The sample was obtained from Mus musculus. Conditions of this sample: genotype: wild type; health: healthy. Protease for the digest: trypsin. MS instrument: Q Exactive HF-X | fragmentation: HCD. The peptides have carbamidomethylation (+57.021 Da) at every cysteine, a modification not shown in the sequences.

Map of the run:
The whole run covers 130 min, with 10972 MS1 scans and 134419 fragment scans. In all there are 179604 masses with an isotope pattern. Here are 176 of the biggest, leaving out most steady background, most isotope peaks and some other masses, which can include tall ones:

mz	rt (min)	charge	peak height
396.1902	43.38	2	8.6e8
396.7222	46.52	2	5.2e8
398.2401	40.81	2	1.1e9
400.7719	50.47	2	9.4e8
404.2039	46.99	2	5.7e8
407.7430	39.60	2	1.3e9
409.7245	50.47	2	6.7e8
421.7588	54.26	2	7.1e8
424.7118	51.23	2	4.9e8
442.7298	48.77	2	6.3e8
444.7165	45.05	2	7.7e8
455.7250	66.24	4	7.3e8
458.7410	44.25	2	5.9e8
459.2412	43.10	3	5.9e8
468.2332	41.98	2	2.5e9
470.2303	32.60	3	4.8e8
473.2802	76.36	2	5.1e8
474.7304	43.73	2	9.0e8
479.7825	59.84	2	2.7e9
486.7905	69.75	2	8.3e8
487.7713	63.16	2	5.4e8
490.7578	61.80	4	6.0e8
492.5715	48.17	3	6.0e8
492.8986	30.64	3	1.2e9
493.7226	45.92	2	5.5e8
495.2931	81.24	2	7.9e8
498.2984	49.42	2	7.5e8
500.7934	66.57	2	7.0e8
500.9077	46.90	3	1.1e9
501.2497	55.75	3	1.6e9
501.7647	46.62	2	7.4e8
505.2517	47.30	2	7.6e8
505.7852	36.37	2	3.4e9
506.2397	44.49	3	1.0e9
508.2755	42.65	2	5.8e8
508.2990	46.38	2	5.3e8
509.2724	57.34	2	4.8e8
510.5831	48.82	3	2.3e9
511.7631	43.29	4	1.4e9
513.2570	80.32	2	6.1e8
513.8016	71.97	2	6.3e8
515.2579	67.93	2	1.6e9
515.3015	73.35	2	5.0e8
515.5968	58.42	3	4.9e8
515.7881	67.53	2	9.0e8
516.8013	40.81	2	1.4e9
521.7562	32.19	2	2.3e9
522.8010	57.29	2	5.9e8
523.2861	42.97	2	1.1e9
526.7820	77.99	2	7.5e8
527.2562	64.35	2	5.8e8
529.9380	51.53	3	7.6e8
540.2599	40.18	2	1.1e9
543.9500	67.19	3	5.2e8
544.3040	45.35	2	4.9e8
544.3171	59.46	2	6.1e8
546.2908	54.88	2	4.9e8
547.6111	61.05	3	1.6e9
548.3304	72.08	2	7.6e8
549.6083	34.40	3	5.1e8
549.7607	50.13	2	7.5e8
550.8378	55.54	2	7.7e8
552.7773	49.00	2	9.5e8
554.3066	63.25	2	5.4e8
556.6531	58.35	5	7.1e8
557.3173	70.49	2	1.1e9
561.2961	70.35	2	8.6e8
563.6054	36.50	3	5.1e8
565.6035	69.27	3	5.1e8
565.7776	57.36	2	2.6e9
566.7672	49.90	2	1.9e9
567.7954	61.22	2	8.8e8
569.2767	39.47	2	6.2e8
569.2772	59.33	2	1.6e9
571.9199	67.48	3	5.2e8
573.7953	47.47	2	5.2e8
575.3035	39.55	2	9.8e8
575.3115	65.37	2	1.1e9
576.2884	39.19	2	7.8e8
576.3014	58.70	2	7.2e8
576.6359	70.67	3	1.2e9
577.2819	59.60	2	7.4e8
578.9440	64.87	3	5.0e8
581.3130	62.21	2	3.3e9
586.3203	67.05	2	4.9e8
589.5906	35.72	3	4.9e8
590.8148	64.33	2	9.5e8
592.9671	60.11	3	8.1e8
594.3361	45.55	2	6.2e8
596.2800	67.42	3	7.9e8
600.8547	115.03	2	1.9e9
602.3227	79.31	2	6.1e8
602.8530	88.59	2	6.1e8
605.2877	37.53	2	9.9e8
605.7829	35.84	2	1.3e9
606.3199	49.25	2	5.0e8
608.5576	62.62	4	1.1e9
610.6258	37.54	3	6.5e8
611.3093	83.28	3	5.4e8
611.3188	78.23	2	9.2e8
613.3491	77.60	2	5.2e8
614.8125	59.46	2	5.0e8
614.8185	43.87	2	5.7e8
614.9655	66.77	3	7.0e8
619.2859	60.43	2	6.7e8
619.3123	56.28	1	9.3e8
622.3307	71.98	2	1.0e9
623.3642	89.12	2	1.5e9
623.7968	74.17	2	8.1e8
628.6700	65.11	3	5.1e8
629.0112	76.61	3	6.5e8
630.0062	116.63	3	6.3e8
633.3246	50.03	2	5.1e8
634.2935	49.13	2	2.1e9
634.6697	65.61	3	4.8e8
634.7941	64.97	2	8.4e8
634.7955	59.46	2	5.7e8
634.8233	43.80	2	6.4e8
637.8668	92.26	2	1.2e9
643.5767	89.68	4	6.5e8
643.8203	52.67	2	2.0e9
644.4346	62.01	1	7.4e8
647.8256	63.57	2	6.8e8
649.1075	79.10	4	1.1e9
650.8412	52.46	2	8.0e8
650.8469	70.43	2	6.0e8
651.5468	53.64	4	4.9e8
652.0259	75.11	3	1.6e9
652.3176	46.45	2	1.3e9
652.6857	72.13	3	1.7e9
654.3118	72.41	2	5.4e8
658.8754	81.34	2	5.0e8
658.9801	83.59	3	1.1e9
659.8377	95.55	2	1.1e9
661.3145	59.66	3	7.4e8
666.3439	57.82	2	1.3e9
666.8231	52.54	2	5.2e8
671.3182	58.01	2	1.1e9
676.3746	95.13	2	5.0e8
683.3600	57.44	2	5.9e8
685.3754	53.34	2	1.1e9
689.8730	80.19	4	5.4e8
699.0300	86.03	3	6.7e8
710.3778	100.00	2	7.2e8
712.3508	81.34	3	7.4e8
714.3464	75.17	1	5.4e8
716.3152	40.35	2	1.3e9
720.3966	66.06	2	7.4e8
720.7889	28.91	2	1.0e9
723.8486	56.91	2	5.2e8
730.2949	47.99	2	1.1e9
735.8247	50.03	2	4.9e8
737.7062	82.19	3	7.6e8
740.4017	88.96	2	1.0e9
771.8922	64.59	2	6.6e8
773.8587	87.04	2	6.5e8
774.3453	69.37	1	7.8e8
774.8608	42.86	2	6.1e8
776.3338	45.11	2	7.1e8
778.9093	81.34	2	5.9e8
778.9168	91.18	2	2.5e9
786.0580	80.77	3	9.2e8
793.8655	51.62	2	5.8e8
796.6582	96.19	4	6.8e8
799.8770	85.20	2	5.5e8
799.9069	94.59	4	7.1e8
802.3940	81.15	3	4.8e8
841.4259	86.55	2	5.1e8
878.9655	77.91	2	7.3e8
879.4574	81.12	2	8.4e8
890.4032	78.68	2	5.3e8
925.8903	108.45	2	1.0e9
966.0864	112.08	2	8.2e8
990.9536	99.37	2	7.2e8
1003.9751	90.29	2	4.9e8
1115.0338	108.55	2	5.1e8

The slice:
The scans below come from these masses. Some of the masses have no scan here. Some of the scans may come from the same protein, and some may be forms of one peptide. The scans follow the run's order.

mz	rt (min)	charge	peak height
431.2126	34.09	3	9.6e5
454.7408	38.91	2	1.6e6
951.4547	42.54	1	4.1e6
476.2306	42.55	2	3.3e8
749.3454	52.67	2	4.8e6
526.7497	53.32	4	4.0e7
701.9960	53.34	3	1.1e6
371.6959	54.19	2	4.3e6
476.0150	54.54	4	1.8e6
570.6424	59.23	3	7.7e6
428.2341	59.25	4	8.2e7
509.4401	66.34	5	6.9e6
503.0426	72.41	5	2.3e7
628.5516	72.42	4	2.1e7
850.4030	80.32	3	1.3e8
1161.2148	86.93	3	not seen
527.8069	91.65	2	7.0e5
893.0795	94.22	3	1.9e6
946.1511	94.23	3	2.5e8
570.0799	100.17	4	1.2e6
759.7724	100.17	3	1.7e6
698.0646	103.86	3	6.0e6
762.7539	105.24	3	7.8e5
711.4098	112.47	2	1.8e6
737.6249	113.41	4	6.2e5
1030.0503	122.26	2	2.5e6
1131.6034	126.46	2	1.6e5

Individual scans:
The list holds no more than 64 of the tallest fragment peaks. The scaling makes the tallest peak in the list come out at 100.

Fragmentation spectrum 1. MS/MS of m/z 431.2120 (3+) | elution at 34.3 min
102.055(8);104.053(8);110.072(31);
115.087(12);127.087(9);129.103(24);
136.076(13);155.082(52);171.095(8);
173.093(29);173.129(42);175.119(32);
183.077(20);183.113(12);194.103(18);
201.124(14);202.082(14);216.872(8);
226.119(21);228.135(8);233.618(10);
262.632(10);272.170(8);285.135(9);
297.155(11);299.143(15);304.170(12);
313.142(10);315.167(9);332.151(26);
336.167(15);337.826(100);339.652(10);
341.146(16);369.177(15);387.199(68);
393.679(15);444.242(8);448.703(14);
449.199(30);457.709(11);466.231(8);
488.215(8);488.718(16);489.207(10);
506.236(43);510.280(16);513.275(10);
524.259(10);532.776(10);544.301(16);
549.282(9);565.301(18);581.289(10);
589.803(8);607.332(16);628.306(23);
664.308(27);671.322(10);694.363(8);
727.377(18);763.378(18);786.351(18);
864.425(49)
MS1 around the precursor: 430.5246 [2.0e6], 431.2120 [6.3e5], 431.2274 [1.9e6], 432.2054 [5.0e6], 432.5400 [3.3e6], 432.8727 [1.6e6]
Peptide: no reliable match

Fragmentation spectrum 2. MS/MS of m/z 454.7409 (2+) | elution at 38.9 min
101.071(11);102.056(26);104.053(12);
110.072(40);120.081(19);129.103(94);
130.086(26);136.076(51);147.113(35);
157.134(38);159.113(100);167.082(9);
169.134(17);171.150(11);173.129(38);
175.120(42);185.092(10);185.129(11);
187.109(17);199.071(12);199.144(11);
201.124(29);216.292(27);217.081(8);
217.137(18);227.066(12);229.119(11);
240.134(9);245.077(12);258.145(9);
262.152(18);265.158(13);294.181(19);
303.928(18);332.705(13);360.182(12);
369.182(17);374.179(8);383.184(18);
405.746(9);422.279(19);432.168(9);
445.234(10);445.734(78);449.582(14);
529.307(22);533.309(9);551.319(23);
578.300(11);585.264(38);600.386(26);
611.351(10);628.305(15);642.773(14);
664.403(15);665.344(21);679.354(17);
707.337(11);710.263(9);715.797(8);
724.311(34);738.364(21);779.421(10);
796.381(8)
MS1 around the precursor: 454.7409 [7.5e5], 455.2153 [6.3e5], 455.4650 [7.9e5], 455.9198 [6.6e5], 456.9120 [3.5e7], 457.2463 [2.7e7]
Peptide: EDLEKFK
Posterior probability: 0.99
Other candidates: n/a
Explained peaks:
129.10 → y1-H2O
445.73 → parent-H2O++
147.11 → y1
102.06 → a1
130.09 → y1-NH3
551.32 → y4
294.18 → y2
120.08 → immonium F
422.28 → y3
664.40 → y5
332.71 → y5++
245.08 → b2
227.07 → b2-H2O
533.31 → y4-H2O
217.08 → a2

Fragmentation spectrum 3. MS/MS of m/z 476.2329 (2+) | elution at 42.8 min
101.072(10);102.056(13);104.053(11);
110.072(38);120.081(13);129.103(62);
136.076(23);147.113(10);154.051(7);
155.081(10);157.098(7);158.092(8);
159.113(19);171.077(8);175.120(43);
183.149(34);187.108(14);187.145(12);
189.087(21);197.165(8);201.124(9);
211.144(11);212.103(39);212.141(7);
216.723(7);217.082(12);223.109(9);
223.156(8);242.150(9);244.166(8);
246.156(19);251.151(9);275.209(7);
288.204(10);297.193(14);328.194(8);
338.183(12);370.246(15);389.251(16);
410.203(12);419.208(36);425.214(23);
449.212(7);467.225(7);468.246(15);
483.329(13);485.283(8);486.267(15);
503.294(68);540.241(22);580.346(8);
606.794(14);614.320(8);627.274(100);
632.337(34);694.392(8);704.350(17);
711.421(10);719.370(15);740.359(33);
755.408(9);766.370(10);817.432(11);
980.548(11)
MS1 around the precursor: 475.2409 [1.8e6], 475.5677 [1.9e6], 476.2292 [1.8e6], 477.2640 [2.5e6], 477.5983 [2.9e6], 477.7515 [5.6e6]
Peptide: GGPLSDSYR
Posterior probability: 0.99
Other candidates: n/a
Explained peaks:
627.27 → y5
175.12 → y1
212.10 → b3
419.21 → y7++
740.36 → y6
425.21 → y3
136.08 → immonium Y
540.24 → y4
410.20 → y7-H2O++
338.18 → y2
158.09 → y1-NH3
467.23 → parent-H2O++

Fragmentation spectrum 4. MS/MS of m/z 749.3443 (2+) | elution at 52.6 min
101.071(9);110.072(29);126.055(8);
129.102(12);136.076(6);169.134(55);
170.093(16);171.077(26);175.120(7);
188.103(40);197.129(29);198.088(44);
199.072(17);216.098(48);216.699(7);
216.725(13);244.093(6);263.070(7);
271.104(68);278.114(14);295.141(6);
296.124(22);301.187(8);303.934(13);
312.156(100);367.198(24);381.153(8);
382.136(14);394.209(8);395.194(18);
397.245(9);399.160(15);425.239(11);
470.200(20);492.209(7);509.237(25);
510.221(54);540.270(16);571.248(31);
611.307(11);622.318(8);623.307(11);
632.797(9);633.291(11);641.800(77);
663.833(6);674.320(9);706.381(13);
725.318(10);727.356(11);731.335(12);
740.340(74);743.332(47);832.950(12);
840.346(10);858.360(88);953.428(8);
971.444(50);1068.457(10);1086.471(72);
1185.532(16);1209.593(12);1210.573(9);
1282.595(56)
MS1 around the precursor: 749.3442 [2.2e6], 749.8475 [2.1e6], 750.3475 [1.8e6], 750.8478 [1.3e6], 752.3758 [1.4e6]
Peptide: QSPVDIDTATAQHD
Posterior probability: 0.99
Other candidates: n/a
Explained peaks:
312.16 → int PVD
858.36 → y8
641.80 → y12++
740.34 → parent-H2O++
1086.47 → y10
271.10 → y2
1282.60 → y12
169.13 → int PV-CO
510.22 → b5-NH3
971.44 → y9
216.10 → b2
743.33 → y7
198.09 → b2-H2O
188.10 → a2
571.25 → y5
110.07 → immonium H
197.13 → int PV
509.24 → b5-H2O
296.12 → b3-NH3
470.20 → y4
395.19 → b4-NH3
199.07 → b2-NH3
540.27 → int PVDID
1185.53 → y11
399.16 → y3
382.14 → y3-NH3
425.24 → int PVDI
633.29 → y12-NH3++
623.31 → b6-NH3
840.35 → y8-H2O
1068.46 → y10-H2O
725.32 → y7-H2O
101.07 → a1
632.80 → y12-H2O++
674.32 → b13-NH3++
394.21 → b4-H2O
953.43 → y9-H2O
381.15 → y3-H2O
622.32 → b6-H2O
295.14 → b3-H2O

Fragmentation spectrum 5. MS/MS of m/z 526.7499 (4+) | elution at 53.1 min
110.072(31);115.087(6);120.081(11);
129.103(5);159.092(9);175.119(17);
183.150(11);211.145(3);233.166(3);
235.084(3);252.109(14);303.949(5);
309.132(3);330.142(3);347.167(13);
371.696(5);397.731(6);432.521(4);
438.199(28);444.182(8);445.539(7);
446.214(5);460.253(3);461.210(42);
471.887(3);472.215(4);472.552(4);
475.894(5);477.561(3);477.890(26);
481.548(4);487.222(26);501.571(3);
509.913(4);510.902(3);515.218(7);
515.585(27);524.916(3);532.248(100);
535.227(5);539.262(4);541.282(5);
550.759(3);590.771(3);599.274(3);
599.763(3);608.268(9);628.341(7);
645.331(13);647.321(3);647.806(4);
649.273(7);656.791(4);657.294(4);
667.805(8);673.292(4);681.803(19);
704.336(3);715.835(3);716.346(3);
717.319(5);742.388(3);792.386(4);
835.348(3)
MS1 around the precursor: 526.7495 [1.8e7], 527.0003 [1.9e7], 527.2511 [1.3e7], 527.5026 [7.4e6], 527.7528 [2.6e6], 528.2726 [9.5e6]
Peptide: HNGPENWHKDFPIANGDR
Posterior probability: 0.99
Other candidates: n/a
Explained peaks:
532.25 → y5
461.21 → y4
110.07 → immonium H
487.22 → b12+++
681.80 → b11++
175.12 → y1
252.11 → b2
347.17 → y3
645.33 → y6
183.15 → int PI-CO
120.08 → immonium F
608.27 → b10++
159.09 → immonium W
444.18 → y4-NH3
649.27 → b6
515.22 → y5-NH3
535.23 → b5
371.70 → y7++
673.29 → b11-NH3++
742.39 → y7
550.76 → b9++
835.35 → b7
235.08 → b2-NH3
524.92 → b13+++
309.13 → b3
211.15 → int PI
330.14 → y3-NH3

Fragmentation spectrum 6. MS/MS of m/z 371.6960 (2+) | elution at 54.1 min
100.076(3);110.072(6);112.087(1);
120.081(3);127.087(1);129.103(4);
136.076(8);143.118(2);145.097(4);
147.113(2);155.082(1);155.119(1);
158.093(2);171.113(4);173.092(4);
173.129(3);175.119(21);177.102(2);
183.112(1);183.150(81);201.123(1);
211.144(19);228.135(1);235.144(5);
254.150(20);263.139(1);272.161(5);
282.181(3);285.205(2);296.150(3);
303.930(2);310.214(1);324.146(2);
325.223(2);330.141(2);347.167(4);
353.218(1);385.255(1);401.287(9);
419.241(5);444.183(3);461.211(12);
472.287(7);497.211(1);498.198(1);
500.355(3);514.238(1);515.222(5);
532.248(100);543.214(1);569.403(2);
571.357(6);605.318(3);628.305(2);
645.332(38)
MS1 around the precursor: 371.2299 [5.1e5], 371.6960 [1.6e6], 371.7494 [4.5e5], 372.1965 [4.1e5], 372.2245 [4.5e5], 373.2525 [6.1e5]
Compared with scan 5, the neutral mass is about 1361.59 Da lighter. The peaks in common include scan 5's y1, y3, y4, y5 and y6.
Peptide: PIANGDR
Posterior probability: 0.99
Other candidates: n/a
Explained peaks:
532.25 → y5
183.15 → a2
645.33 → y6
175.12 → y1
211.14 → b2
461.21 → y4
515.22 → y5-NH3
347.17 → y3
282.18 → b3
444.18 → y4-NH3
330.14 → y3-NH3
158.09 → y1-NH3
628.31 → y6-NH3
514.24 → y5-H2O
112.09 → immonium R-NH3

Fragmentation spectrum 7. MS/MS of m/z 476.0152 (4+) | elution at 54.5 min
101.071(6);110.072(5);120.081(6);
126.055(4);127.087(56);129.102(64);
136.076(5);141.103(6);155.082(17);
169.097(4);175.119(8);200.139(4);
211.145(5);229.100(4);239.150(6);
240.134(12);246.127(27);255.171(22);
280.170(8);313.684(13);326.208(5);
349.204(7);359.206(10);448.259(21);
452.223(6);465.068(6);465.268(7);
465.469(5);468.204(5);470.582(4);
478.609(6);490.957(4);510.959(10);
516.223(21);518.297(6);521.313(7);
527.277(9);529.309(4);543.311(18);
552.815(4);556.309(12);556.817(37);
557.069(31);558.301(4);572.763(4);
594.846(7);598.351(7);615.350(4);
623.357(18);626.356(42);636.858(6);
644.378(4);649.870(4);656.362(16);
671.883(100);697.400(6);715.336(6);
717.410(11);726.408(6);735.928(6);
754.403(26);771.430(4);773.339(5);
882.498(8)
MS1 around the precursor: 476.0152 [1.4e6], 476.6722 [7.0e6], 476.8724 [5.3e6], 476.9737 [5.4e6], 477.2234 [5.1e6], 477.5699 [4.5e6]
Peptide: CLPPPPKPPKEESGLVR
Posterior probability: 0.90
Other candidates: n/a
Explained peaks:
556.82 → b10++
246.13 → a2
543.31 → y15+++
556.31 → y10++
717.41 → y13++
510.96 → y14+++
175.12 → y1
478.61 → y13+++

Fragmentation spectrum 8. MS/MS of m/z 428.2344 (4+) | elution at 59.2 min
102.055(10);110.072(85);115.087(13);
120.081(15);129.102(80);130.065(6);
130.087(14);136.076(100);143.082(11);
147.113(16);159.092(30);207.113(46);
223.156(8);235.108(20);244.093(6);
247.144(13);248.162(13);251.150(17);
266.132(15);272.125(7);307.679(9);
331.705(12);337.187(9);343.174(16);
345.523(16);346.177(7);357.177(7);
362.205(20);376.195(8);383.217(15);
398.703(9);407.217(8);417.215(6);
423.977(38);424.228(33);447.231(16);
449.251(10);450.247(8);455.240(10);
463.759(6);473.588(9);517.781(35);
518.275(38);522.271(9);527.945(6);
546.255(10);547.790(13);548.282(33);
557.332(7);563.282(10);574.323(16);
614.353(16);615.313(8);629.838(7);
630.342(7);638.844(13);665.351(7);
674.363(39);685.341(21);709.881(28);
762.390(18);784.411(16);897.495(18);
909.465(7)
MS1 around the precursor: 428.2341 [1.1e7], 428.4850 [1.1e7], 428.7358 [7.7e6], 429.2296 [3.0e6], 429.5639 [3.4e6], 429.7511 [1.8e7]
Peptide: KYAAELHLVHWNTK
Posterior probability: 0.99
Other candidates: n/a
Explained peaks:
136.08 → immonium Y
110.07 → immonium H
129.10 → y1-H2O
207.11 → int YA-CO
674.36 → y11++
423.98 → parent-NH3++++
517.78 → y8++
424.23 → parent-NH3++++ M+1
548.28 → y4
159.09 → immonium W
709.88 → y12++
685.34 → y5
235.11 → int YA
362.21 → y3
897.50 → y7
251.15 → int LH
345.52 → y8+++
147.11 → y1
343.17 → y5++
574.32 → y9++
784.41 → y6
383.22 → y9+++
266.13 → y4-NH3++
130.09 → y1-NH3
248.16 → y2
115.09 → int AA-CO
638.84 → y10++
143.08 → int AA
449.25 → y7++
546.26 → b5-NH3
563.28 → b5
102.06 → immonium E
398.70 → b7-NH3++
473.59 → y12+++
407.22 → b7++
223.16 → int LH-CO
450.25 → b11+++
665.35 → y11-H2O++
346.18 → b3-NH3
272.13 → int AAE
630.34 → y10-H2O++ M+1
629.84 → y10-H2O++
527.95 → y13+++
417.22 → b4-NH3
463.76 → b8++

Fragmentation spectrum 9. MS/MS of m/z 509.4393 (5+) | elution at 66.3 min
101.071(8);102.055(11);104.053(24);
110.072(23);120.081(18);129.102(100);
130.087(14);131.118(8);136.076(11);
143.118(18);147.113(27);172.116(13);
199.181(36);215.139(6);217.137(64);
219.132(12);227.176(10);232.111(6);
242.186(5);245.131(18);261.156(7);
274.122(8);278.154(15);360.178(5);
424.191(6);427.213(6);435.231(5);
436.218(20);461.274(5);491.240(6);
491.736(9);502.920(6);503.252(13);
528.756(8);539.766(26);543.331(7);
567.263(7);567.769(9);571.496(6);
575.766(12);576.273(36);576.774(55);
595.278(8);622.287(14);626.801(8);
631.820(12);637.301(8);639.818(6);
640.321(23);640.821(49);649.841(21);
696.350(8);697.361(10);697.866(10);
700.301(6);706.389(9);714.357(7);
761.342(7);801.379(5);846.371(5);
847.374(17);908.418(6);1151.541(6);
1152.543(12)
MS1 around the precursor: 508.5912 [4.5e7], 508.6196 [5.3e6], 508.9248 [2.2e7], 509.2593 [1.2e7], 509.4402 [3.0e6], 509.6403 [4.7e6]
Peptide: LIQFHFHW[Dioxidation]GSSDGQGSEHTVNK
Posterior probability: 0.35
Other candidates: n/a
Explained peaks:
129.10 → y1-H2O
199.18 → a2
147.11 → y1
110.07 → immonium H
436.22 → y8++
120.08 → immonium F
130.09 → y1-NH3
102.06 → immonium E
227.18 → b2
491.74 → y9-NH3++
528.76 → y10++
101.07 → immonium Q
261.16 → y2
427.21 → y8-H2O++
491.24 → y9-H2O++
461.27 → y4

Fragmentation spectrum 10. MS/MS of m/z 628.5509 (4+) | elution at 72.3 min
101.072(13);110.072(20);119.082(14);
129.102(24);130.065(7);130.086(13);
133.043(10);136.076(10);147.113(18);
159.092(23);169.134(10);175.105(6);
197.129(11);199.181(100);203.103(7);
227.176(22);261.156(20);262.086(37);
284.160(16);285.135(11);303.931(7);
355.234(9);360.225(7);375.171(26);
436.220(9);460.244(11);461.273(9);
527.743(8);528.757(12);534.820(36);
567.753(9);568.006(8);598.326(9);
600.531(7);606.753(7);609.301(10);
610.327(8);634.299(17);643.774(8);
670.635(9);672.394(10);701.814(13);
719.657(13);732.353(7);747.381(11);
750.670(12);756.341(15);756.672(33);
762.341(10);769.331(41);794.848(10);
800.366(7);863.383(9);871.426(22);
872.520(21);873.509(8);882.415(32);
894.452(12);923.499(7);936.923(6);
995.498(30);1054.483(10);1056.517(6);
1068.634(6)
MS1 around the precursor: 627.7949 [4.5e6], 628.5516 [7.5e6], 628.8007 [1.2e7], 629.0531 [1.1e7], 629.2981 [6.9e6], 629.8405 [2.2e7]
Peptide: LIQFHFHWGSSDGQGSEHTVNK
Posterior probability: 0.99
Other candidates: n/a
Explained peaks:
199.18 → a2
129.10 → y1-H2O
159.09 → immonium W
871.43 → y8
227.18 → b2
110.07 → immonium H
261.16 → y2
147.11 → y1
101.07 → immonium Q
719.66 → y19+++
701.81 → y14++
130.09 → y1-NH3
528.76 → y10++
762.34 → y20+++
794.85 → y15++
598.33 → y5
355.23 → b3
461.27 → y4
436.22 → y8++
670.64 → y18+++
863.38 → y16++
923.50 → b7
360.23 → y3
1056.52 → y10
936.92 → y17++
Likely interfering peptide: TCLICADTFR/2 at m/z 628.79, with b2 262.09, b3 375.17, y5 609.30, y6 769.33, y7 882.42, y8 995.50

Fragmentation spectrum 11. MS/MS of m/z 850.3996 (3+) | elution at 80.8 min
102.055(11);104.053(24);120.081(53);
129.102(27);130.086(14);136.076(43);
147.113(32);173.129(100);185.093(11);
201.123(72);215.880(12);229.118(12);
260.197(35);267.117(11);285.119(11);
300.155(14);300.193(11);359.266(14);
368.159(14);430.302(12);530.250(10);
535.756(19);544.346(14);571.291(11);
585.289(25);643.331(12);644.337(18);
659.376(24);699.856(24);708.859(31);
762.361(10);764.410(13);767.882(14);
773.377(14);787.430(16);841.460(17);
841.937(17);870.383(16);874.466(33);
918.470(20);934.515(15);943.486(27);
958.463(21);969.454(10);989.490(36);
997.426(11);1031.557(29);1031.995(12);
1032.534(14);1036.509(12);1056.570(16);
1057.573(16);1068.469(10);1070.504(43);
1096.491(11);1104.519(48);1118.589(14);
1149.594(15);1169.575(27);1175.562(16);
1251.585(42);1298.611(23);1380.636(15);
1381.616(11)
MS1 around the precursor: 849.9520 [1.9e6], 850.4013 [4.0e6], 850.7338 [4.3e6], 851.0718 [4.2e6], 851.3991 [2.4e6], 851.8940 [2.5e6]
Peptide: SIVNNGHSFNVEFDDSQDNAVLK
Posterior probability: 0.99
Other candidates: n/a
Explained peaks:
173.13 → a2
201.12 → b2
120.08 → immonium F
1104.52 → y10
1070.50 → b10
1251.59 → y11
989.49 → y9
260.20 → y2
874.47 → y8
147.11 → y1
1169.58 → b11
129.10 → y1-H2O
659.38 → y6
1298.61 → b12
535.76 → b10++
787.43 → y7
1380.64 → y12
359.27 → y3
544.35 → y5
130.09 → y1-NH3
229.12 → int VE
430.30 → y4
102.06 → immonium E
300.19 → b3

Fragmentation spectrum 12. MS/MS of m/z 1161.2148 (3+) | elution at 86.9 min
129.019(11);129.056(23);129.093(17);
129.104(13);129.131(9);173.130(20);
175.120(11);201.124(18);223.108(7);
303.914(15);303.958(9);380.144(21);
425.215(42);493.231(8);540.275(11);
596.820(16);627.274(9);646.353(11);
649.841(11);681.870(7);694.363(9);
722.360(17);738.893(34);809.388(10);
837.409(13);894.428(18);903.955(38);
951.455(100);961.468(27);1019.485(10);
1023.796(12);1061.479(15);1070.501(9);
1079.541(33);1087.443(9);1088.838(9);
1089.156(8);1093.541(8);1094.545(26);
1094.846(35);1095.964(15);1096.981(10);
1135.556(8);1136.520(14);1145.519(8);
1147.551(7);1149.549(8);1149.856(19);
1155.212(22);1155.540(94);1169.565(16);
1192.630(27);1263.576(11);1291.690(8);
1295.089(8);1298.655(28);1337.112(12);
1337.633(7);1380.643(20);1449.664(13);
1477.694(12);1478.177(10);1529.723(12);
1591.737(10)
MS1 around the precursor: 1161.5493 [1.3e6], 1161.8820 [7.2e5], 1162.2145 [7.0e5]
Relative to scan 11, this peptide measures about 932.45 Da heavier. The peaks in common include scan 11's b2, b10 and b11. Shifted by that mass: scan 11's y1 to 1079.54 (y10 here), y2 to 1192.63 (y11 here), y3 to 1291.69 (y12 here).
Peptide: SIVNNGHSFNVEFDDSQDNAVLKGGPLSDSYR
Posterior probability: 0.99
Other candidates: n/a
Explained peaks:
951.46 → y9
1155.54 → parent-NH3+++
425.22 → y3
903.96 → y17++
738.89 → y14++
1079.54 → y10
1192.63 → y11
961.47 → y18++
1155.21 → parent-H2O+++
173.13 → a2
1380.64 → y25++
894.43 → y8
201.12 → b2
722.36 → b7
596.82 → y11++
1169.57 → b11
1061.48 → y29+++
1095.96 → b20++
837.41 → y7
1477.69 → y27++
1337.11 → y24++
540.28 → y10++
646.35 → y12++
1263.58 → y23++
175.12 → y1
809.39 → b8
1591.74 → y29++
694.36 → a7
1087.44 → b20-NH3++
1070.50 → b10
627.27 → y5
1291.69 → y12
1145.52 → b21++
681.87 → y13++

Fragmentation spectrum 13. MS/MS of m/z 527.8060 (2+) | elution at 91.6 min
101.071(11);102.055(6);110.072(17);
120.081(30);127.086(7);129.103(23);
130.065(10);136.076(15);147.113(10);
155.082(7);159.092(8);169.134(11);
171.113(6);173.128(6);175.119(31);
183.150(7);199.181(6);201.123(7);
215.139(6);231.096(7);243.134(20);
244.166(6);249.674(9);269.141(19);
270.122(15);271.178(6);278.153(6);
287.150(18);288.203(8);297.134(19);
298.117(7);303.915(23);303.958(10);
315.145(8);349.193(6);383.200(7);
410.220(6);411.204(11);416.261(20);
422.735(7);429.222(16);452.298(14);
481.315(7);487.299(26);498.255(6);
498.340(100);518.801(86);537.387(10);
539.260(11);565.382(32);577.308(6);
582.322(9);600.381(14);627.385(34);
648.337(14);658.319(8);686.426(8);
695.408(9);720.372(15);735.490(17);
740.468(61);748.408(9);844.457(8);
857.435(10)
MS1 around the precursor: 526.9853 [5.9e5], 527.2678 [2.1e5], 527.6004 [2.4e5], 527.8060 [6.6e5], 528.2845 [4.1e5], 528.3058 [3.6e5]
Peptide: QWLEPLLR
Posterior probability: 0.99
Other candidates: n/a
Explained peaks:
498.34 → y4
518.80 → parent-H2O++
740.47 → y6
627.39 → y5
175.12 → y1
243.13 → int LE
297.13 → b2-H2O
287.15 → a2
539.26 → b4-H2O
411.20 → b3-NH3
101.07 → a1
249.67 → y4++
288.20 → y2
159.09 → immonium W
315.15 → b2
298.12 → b2-NH3
481.32 → y4-NH3
410.22 → b3-H2O
102.06 → immonium E
215.14 → int LE-CO
271.18 → y2-NH3
Likely interfering peptide: RPVVILGPVADIAMK/3 at m/z 526.99, with y1 147.11, y2 278.15, y3 349.19, b4 452.30, b5 565.38, y6 648.34, b7 735.49, y8 844.46

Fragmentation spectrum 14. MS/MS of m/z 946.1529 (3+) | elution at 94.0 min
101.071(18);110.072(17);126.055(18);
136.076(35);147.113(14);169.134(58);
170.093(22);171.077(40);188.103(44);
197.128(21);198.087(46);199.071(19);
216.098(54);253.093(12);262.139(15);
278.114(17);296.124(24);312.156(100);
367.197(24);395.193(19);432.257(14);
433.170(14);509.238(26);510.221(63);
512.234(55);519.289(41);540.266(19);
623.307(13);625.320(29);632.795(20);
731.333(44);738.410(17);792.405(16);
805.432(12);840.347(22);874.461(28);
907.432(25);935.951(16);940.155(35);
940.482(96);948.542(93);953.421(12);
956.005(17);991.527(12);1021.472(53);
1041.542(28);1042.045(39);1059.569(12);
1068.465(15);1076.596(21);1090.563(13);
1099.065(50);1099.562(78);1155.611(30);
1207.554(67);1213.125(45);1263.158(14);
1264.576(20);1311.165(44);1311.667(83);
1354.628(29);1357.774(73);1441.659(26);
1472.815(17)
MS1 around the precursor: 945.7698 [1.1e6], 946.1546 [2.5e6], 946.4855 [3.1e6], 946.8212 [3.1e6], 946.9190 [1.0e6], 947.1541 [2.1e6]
Peptide: QSPVDIDTATAQHDPALQPLLISYDK
Posterior probability: 0.99
Other candidates: n/a
Explained peaks:
312.16 → int PVD
940.48 → parent-NH3+++
948.54 → y8
1311.67 → y24++ M+1
1099.56 → y20++ M+1
1357.77 → y12
510.22 → b5-NH3
169.13 → int PV-CO
512.23 → y4
216.10 → b2
1099.07 → y20++
198.09 → b2-H2O
1213.13 → y22++
1311.17 → y24++
188.10 → a2
731.33 → b14-H2O++
1042.05 → y19++ M+1
136.08 → immonium Y
940.16 → parent-H2O+++
1155.61 → y21++
625.32 → y5
1041.54 → y19++
509.24 → b5-H2O
296.12 → b3-NH3
197.13 → int PV
1076.60 → y9
540.27 → int PVDID
395.19 → b4-NH3
199.07 → b2-NH3
101.07 → a1
1472.82 → y13
110.07 → immonium H
738.41 → y6
935.95 → b18-H2O++
262.14 → y2
147.11 → y1
623.31 → b6-NH3
1090.56 → y20-NH3++
253.09 → int HD
805.43 → y14++
1059.57 → y9-NH3

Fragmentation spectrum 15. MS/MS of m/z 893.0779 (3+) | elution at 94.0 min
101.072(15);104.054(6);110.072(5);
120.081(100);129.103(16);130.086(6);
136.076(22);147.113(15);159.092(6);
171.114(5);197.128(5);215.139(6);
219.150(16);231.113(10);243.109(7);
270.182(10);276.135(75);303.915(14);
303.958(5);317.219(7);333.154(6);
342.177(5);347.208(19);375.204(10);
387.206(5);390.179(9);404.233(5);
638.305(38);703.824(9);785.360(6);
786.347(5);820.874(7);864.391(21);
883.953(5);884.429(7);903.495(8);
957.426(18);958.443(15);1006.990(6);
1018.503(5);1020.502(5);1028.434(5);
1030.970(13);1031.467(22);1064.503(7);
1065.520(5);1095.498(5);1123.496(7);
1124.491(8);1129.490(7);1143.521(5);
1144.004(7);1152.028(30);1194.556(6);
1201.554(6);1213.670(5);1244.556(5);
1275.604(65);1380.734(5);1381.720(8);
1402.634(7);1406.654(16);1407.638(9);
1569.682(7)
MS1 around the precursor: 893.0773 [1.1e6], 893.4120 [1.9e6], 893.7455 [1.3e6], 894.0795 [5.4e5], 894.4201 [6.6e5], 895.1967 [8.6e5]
Peptide: AGFVGGQFWSAYMPCDTQNKDAVK
Posterior probability: 0.99
Other candidates: n/a
Explained peaks:
120.08 → immonium F
276.14 → b3
1275.60 → y11
638.31 → y11++
1152.03 → y20++
136.08 → immonium Y
1031.47 → y17++ M+1
864.39 → y15++
347.21 → a4
957.43 → y16++
1406.65 → y12
129.10 → y1-H2O
101.07 → a2
147.11 → y1
1030.97 → y17++
375.20 → b4
703.82 → y12++
390.18 → int GGQF
903.50 → y8
820.87 → y14++
243.11 → int QN
1123.50 → b20++
1402.63 → b13
317.22 → y3
1569.68 → y13
785.36 → y13++
159.09 → immonium W
333.15 → int GQF
130.09 → y1-NH3
1201.55 → y21++
104.05 → immonium M
1143.52 → y20-NH3++
171.11 → int AV
342.18 → int VGGQ
1018.50 → y9

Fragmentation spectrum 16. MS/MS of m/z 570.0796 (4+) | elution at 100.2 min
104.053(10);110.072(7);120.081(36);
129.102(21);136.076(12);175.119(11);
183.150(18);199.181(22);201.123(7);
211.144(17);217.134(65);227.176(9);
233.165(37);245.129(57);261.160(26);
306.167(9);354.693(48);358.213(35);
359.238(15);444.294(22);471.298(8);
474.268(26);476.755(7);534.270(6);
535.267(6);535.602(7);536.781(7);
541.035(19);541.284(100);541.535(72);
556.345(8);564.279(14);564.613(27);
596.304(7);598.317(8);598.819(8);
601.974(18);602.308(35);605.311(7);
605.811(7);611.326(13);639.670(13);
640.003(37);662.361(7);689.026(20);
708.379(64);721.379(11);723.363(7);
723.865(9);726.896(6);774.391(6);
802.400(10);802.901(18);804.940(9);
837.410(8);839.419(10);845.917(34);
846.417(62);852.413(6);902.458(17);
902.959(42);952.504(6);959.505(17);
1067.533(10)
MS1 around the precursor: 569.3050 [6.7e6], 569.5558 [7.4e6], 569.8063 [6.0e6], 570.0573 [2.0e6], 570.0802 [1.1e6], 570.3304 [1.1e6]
Peptide: GKVASLIGVEGGHLIDSSLGVLR
Posterior probability: 0.90
Other candidates: n/a
Explained peaks:
444.29 → y4
175.12 → y1
804.94 → y16++
556.35 → b6
110.07 → immonium H
726.90 → y14++

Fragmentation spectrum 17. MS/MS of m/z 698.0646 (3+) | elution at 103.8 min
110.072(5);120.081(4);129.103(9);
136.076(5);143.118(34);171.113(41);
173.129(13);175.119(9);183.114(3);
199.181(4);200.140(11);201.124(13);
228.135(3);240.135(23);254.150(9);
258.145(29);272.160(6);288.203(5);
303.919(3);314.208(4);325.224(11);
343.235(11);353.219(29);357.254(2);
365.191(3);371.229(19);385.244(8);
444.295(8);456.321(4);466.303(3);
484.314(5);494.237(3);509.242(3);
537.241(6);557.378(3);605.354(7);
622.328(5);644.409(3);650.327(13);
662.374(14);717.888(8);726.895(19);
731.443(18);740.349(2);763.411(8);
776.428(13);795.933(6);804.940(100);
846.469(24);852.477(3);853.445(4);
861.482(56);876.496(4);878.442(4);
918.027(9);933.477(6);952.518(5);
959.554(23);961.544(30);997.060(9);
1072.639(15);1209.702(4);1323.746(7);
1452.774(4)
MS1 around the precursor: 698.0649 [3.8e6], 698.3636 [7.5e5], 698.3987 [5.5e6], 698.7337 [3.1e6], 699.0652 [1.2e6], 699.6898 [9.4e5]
Relative to scan 16, the neutral mass is about 185.12 Da lighter. The peaks in common include scan 16's y1, y4, y14++ and y16++. Shifted by that mass: scan 16's b6 to 371.23 (b4 here).
Peptide: VASLIGVEGGHLIDSSLGVLR
Posterior probability: 0.99
Other candidates: n/a
Explained peaks:
804.94 → y16++
861.48 → y17++
171.11 → b2
143.12 → a2
961.54 → y19++
353.22 → b4-H2O
258.15 → b3
846.47 → y8
240.14 → b3-H2O
959.55 → y9
726.90 → y14++
371.23 → b4
731.44 → y7
1072.64 → y10
662.37 → y13++
173.13 → int SL-CO
201.12 → int SL
776.43 → y15++
343.24 → a4
175.12 → y1
997.06 → y20++
254.15 → int ASL-H2O
918.03 → y18++
385.24 → int ASLI
444.30 → y4
717.89 → y14-H2O++
1323.75 → y13
605.35 → y11++
795.93 → y16-H2O++
272.16 → int ASL
288.20 → y2
110.07 → immonium H
484.31 → b5
456.32 → a5
1452.77 → y14
1209.70 → y11
314.21 → int SLI
644.41 → y6
557.38 → y5
466.30 → b5-H2O
852.48 → y17-H2O++
365.19 → int GGHL
183.11 → int SL-H2O

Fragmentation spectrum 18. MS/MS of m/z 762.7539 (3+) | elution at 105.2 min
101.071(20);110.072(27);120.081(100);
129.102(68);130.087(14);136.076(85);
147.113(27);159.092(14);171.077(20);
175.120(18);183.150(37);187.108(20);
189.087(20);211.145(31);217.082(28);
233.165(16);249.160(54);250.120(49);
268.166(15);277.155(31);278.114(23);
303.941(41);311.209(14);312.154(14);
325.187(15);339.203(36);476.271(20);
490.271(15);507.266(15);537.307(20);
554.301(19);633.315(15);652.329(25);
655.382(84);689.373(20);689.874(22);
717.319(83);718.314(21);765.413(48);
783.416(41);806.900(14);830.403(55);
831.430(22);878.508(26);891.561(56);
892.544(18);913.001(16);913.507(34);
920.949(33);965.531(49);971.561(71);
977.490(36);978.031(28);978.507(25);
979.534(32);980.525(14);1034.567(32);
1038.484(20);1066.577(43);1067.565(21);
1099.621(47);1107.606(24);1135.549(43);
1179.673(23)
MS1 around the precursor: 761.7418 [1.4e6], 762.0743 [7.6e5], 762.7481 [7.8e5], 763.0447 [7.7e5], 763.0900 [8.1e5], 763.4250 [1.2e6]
Peptide: YLLQHQPVQLTSLLDQYVK
Posterior probability: 0.99
Other candidates: n/a
Explained peaks:
136.08 → immonium Y
129.10 → y1-H2O
249.16 → a2
965.53 → y8
765.41 → y6
1066.58 → y9
783.42 → b6
979.53 → b8
277.16 → b2
147.11 → y1
110.07 → immonium H
878.51 → y7
652.33 → y5
1107.61 → b9
1179.67 → y10
537.31 → y4
101.07 → immonium Q
554.30 → b9++
507.27 → int LQHQ
325.19 → int QPV
490.27 → b8++
130.09 → y1-NH3

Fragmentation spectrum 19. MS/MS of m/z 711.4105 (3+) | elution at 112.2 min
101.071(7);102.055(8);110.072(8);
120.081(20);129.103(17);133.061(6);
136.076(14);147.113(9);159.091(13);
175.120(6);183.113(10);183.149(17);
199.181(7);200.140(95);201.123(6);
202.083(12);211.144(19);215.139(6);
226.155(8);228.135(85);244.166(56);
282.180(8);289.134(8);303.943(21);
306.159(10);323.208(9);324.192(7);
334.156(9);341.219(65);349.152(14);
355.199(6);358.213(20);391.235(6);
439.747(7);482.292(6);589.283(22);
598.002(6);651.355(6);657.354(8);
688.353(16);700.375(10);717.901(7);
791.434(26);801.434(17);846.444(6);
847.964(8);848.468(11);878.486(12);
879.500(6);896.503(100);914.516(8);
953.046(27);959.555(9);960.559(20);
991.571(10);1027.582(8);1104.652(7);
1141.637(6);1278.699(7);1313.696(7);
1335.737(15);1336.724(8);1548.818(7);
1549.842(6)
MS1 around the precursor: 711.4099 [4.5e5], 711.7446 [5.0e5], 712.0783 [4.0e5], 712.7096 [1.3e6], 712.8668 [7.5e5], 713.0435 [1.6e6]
Peptide: NLLPLFVGHNLLLVSEEPK
Posterior probability: 0.99
Other candidates: n/a
Explained peaks:
896.50 → y16++
200.14 → a2
228.14 → b2
341.22 → b3
244.17 → y2
953.05 → y17++
791.43 → y14++
589.28 → y5
120.08 → immonium F
358.21 → int PLF
211.14 → int LP
129.10 → y1-H2O
801.43 → y7
183.15 → int LP-CO
688.35 → y6
1335.74 → y12
991.57 → b9
147.11 → y1
323.21 → b3-H2O
102.06 → immonium E
914.52 → y8
226.16 → y2-H2O
110.07 → immonium H
324.19 → b3-NH3
1278.70 → y11
717.90 → y13++
598.00 → y16+++
1141.64 → y10
355.20 → y3-H2O

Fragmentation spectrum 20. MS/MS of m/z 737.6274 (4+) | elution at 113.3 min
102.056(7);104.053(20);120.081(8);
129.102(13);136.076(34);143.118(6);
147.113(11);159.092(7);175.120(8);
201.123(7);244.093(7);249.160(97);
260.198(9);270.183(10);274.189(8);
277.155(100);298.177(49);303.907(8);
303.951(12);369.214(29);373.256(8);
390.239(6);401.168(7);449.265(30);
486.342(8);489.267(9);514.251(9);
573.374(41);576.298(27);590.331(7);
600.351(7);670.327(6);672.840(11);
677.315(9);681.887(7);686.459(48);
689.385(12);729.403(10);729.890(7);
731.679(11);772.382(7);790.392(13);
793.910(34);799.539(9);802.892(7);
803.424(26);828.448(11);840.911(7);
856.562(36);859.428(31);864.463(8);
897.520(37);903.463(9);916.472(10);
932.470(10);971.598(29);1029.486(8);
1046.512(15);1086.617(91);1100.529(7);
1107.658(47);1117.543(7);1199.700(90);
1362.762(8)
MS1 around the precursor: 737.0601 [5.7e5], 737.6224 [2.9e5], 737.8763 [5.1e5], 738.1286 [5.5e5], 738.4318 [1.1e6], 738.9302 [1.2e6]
Peptide: MSVGDKDKGVDVIIEMLANENLSNDLK
Posterior probability: 0.90
Other candidates: n/a
Explained peaks:
793.91 → b15++
859.43 → b16++
576.30 → y5
803.42 → y7
104.05 → immonium M
1046.51 → y9
129.10 → y1-H2O
689.39 → y6
147.11 → y1
672.84 → b13++
932.47 → y8
489.27 → y4
260.20 → y2
1029.49 → y9-NH3
102.06 → immonium E
1100.53 → y10-NH3
1117.54 → y10

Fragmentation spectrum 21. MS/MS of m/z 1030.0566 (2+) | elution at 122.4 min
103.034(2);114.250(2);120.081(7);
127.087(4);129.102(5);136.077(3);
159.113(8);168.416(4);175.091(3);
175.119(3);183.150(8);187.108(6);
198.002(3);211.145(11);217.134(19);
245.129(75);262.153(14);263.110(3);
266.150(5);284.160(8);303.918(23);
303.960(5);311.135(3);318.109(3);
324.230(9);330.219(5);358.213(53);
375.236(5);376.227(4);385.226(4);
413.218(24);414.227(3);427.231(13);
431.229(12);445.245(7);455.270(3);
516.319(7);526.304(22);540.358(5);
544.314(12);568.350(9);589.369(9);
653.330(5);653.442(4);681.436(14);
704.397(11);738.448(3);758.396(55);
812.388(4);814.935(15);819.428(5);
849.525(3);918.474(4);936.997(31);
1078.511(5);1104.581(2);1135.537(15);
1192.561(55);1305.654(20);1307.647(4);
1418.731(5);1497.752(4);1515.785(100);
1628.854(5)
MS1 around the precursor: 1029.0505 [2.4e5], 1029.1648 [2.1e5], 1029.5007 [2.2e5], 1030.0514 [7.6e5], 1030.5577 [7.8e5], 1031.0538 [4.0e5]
Peptide: SVPFLPLLGGCVDDTILSR
Posterior probability: 0.90
Other candidates: n/a
Explained peaks:
1515.79 → y14
245.13 → y2-NH3
1192.56 → y11
758.40 → y14++
358.21 → y3-NH3
937.00 → y17++
413.22 → b4-H2O
526.30 → b5-H2O
1305.65 → y12
814.94 → y15++
1135.54 → y10
262.15 → y2
681.44 → int PFLPLL
544.31 → b5
431.23 → b4
704.40 → y6
211.15 → int LP
568.35 → int PFLPL
324.23 → int LPL
589.37 → y5
159.11 → a2
183.15 → int LP-CO
284.16 → b3
516.32 → a5
120.08 → immonium F
187.11 → b2
1418.73 → y13
1628.85 → y15
1078.51 → y9
653.33 → y12++
375.24 → y3
819.43 → y7
266.15 → b3-H2O
918.47 → y8
1497.75 → y14-H2O
849.53 → b8-H2O
175.12 → y1

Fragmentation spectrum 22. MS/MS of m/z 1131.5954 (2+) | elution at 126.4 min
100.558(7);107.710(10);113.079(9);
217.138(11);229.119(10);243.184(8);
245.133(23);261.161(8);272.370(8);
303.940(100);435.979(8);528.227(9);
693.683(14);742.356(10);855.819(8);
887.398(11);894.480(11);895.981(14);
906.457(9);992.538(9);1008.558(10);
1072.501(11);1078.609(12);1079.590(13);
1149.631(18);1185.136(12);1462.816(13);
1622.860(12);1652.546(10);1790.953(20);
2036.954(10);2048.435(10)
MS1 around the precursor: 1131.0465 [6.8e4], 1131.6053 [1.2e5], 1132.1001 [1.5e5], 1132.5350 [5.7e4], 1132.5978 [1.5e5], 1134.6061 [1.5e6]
Peptide: MLVEPACGAALAAIYSGILWR
Posterior probability: 0.60
Other candidates: n/a
Explained peaks:
245.13 → b2
1149.63 → y10
1078.61 → y9
217.14 → a2
894.48 → y7

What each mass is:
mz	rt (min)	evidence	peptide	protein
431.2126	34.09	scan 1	unknown	-
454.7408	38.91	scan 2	EDLEKFK	Ctbp1 (or a close relative)
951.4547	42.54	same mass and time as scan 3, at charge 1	GGPLSDSYR	Ca2
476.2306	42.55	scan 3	GGPLSDSYR	Ca2
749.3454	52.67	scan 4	QSPVDIDTATAQHD	Ca2
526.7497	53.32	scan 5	HNGPENWHKDFPIANGDR	Ca2
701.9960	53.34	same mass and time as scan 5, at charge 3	HNGPENWHKDFPIANGDR	Ca2
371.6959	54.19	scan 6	PIANGDR	Ca2
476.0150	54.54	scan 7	CLPPPPKPPKEESGLVR	Mrpl10
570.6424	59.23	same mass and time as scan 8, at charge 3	KYAAELHLVHWNTK	Ca2
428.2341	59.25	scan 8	KYAAELHLVHWNTK	Ca2
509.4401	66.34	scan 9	LIQFHFHW[Dioxidation]GSSDGQGSEHTVNK (only a guess)	Ca2, if the peptide is right
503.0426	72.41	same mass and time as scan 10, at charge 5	LIQFHFHWGSSDGQGSEHTVNK	Ca2
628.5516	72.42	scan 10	LIQFHFHWGSSDGQGSEHTVNK	Ca2
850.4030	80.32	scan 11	SIVNNGHSFNVEFDDSQDNAVLK	Ca2
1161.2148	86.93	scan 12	SIVNNGHSFNVEFDDSQDNAVLKGGPLSDSYR	Ca2
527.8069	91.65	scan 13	QWLEPLLR	Acad11
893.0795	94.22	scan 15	AGFVGGQFWSAYMPCDTQNKDAVK	Dpep1
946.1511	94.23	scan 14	QSPVDIDTATAQHDPALQPLLISYDK	Ca2
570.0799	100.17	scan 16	GKVASLIGVEGGHLIDSSLGVLR	Dpep1
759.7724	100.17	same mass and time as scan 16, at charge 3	GKVASLIGVEGGHLIDSSLGVLR	Dpep1
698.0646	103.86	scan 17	VASLIGVEGGHLIDSSLGVLR	Dpep1
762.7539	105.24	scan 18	YLLQHQPVQLTSLLDQYVK	Mrpl10
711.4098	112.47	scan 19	NLLPLFVGHNLLLVSEEPK	Mrpl10
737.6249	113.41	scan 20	MSVGDKDKGVDVIIEMLANENLSNDLK	Cryz
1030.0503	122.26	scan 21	SVPFLPLLGGCVDDTILSR	Mrpl10
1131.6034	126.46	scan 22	MLVEPACGAALAAIYSGILWR (uncertain)	Sdsl, if the peptide is right

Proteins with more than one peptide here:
- Scans 3, 4, 5, 6, 8, 10, 11, 12 and 14: 9 peptides of Carbonic anhydrase 2 (Ca2, P00920). These scans cover residues 10-53, 58-111 and 113-126 of its 260 residues. Scan 9 may belong here too.
- Scans 7, 18, 19 and 21: 4 peptides of Large ribosomal subunit protein uL10m (Mrpl10, Q3TBW2). These scans cover residues 64-80, 142-160, 170-188 and 220-238 of its 262 residues.
- Scans 15, 16 and 17: 3 peptides of Dipeptidase 1 (Dpep1, P31428). These scans cover residues 73-96 and 132-154 of its 410 residues.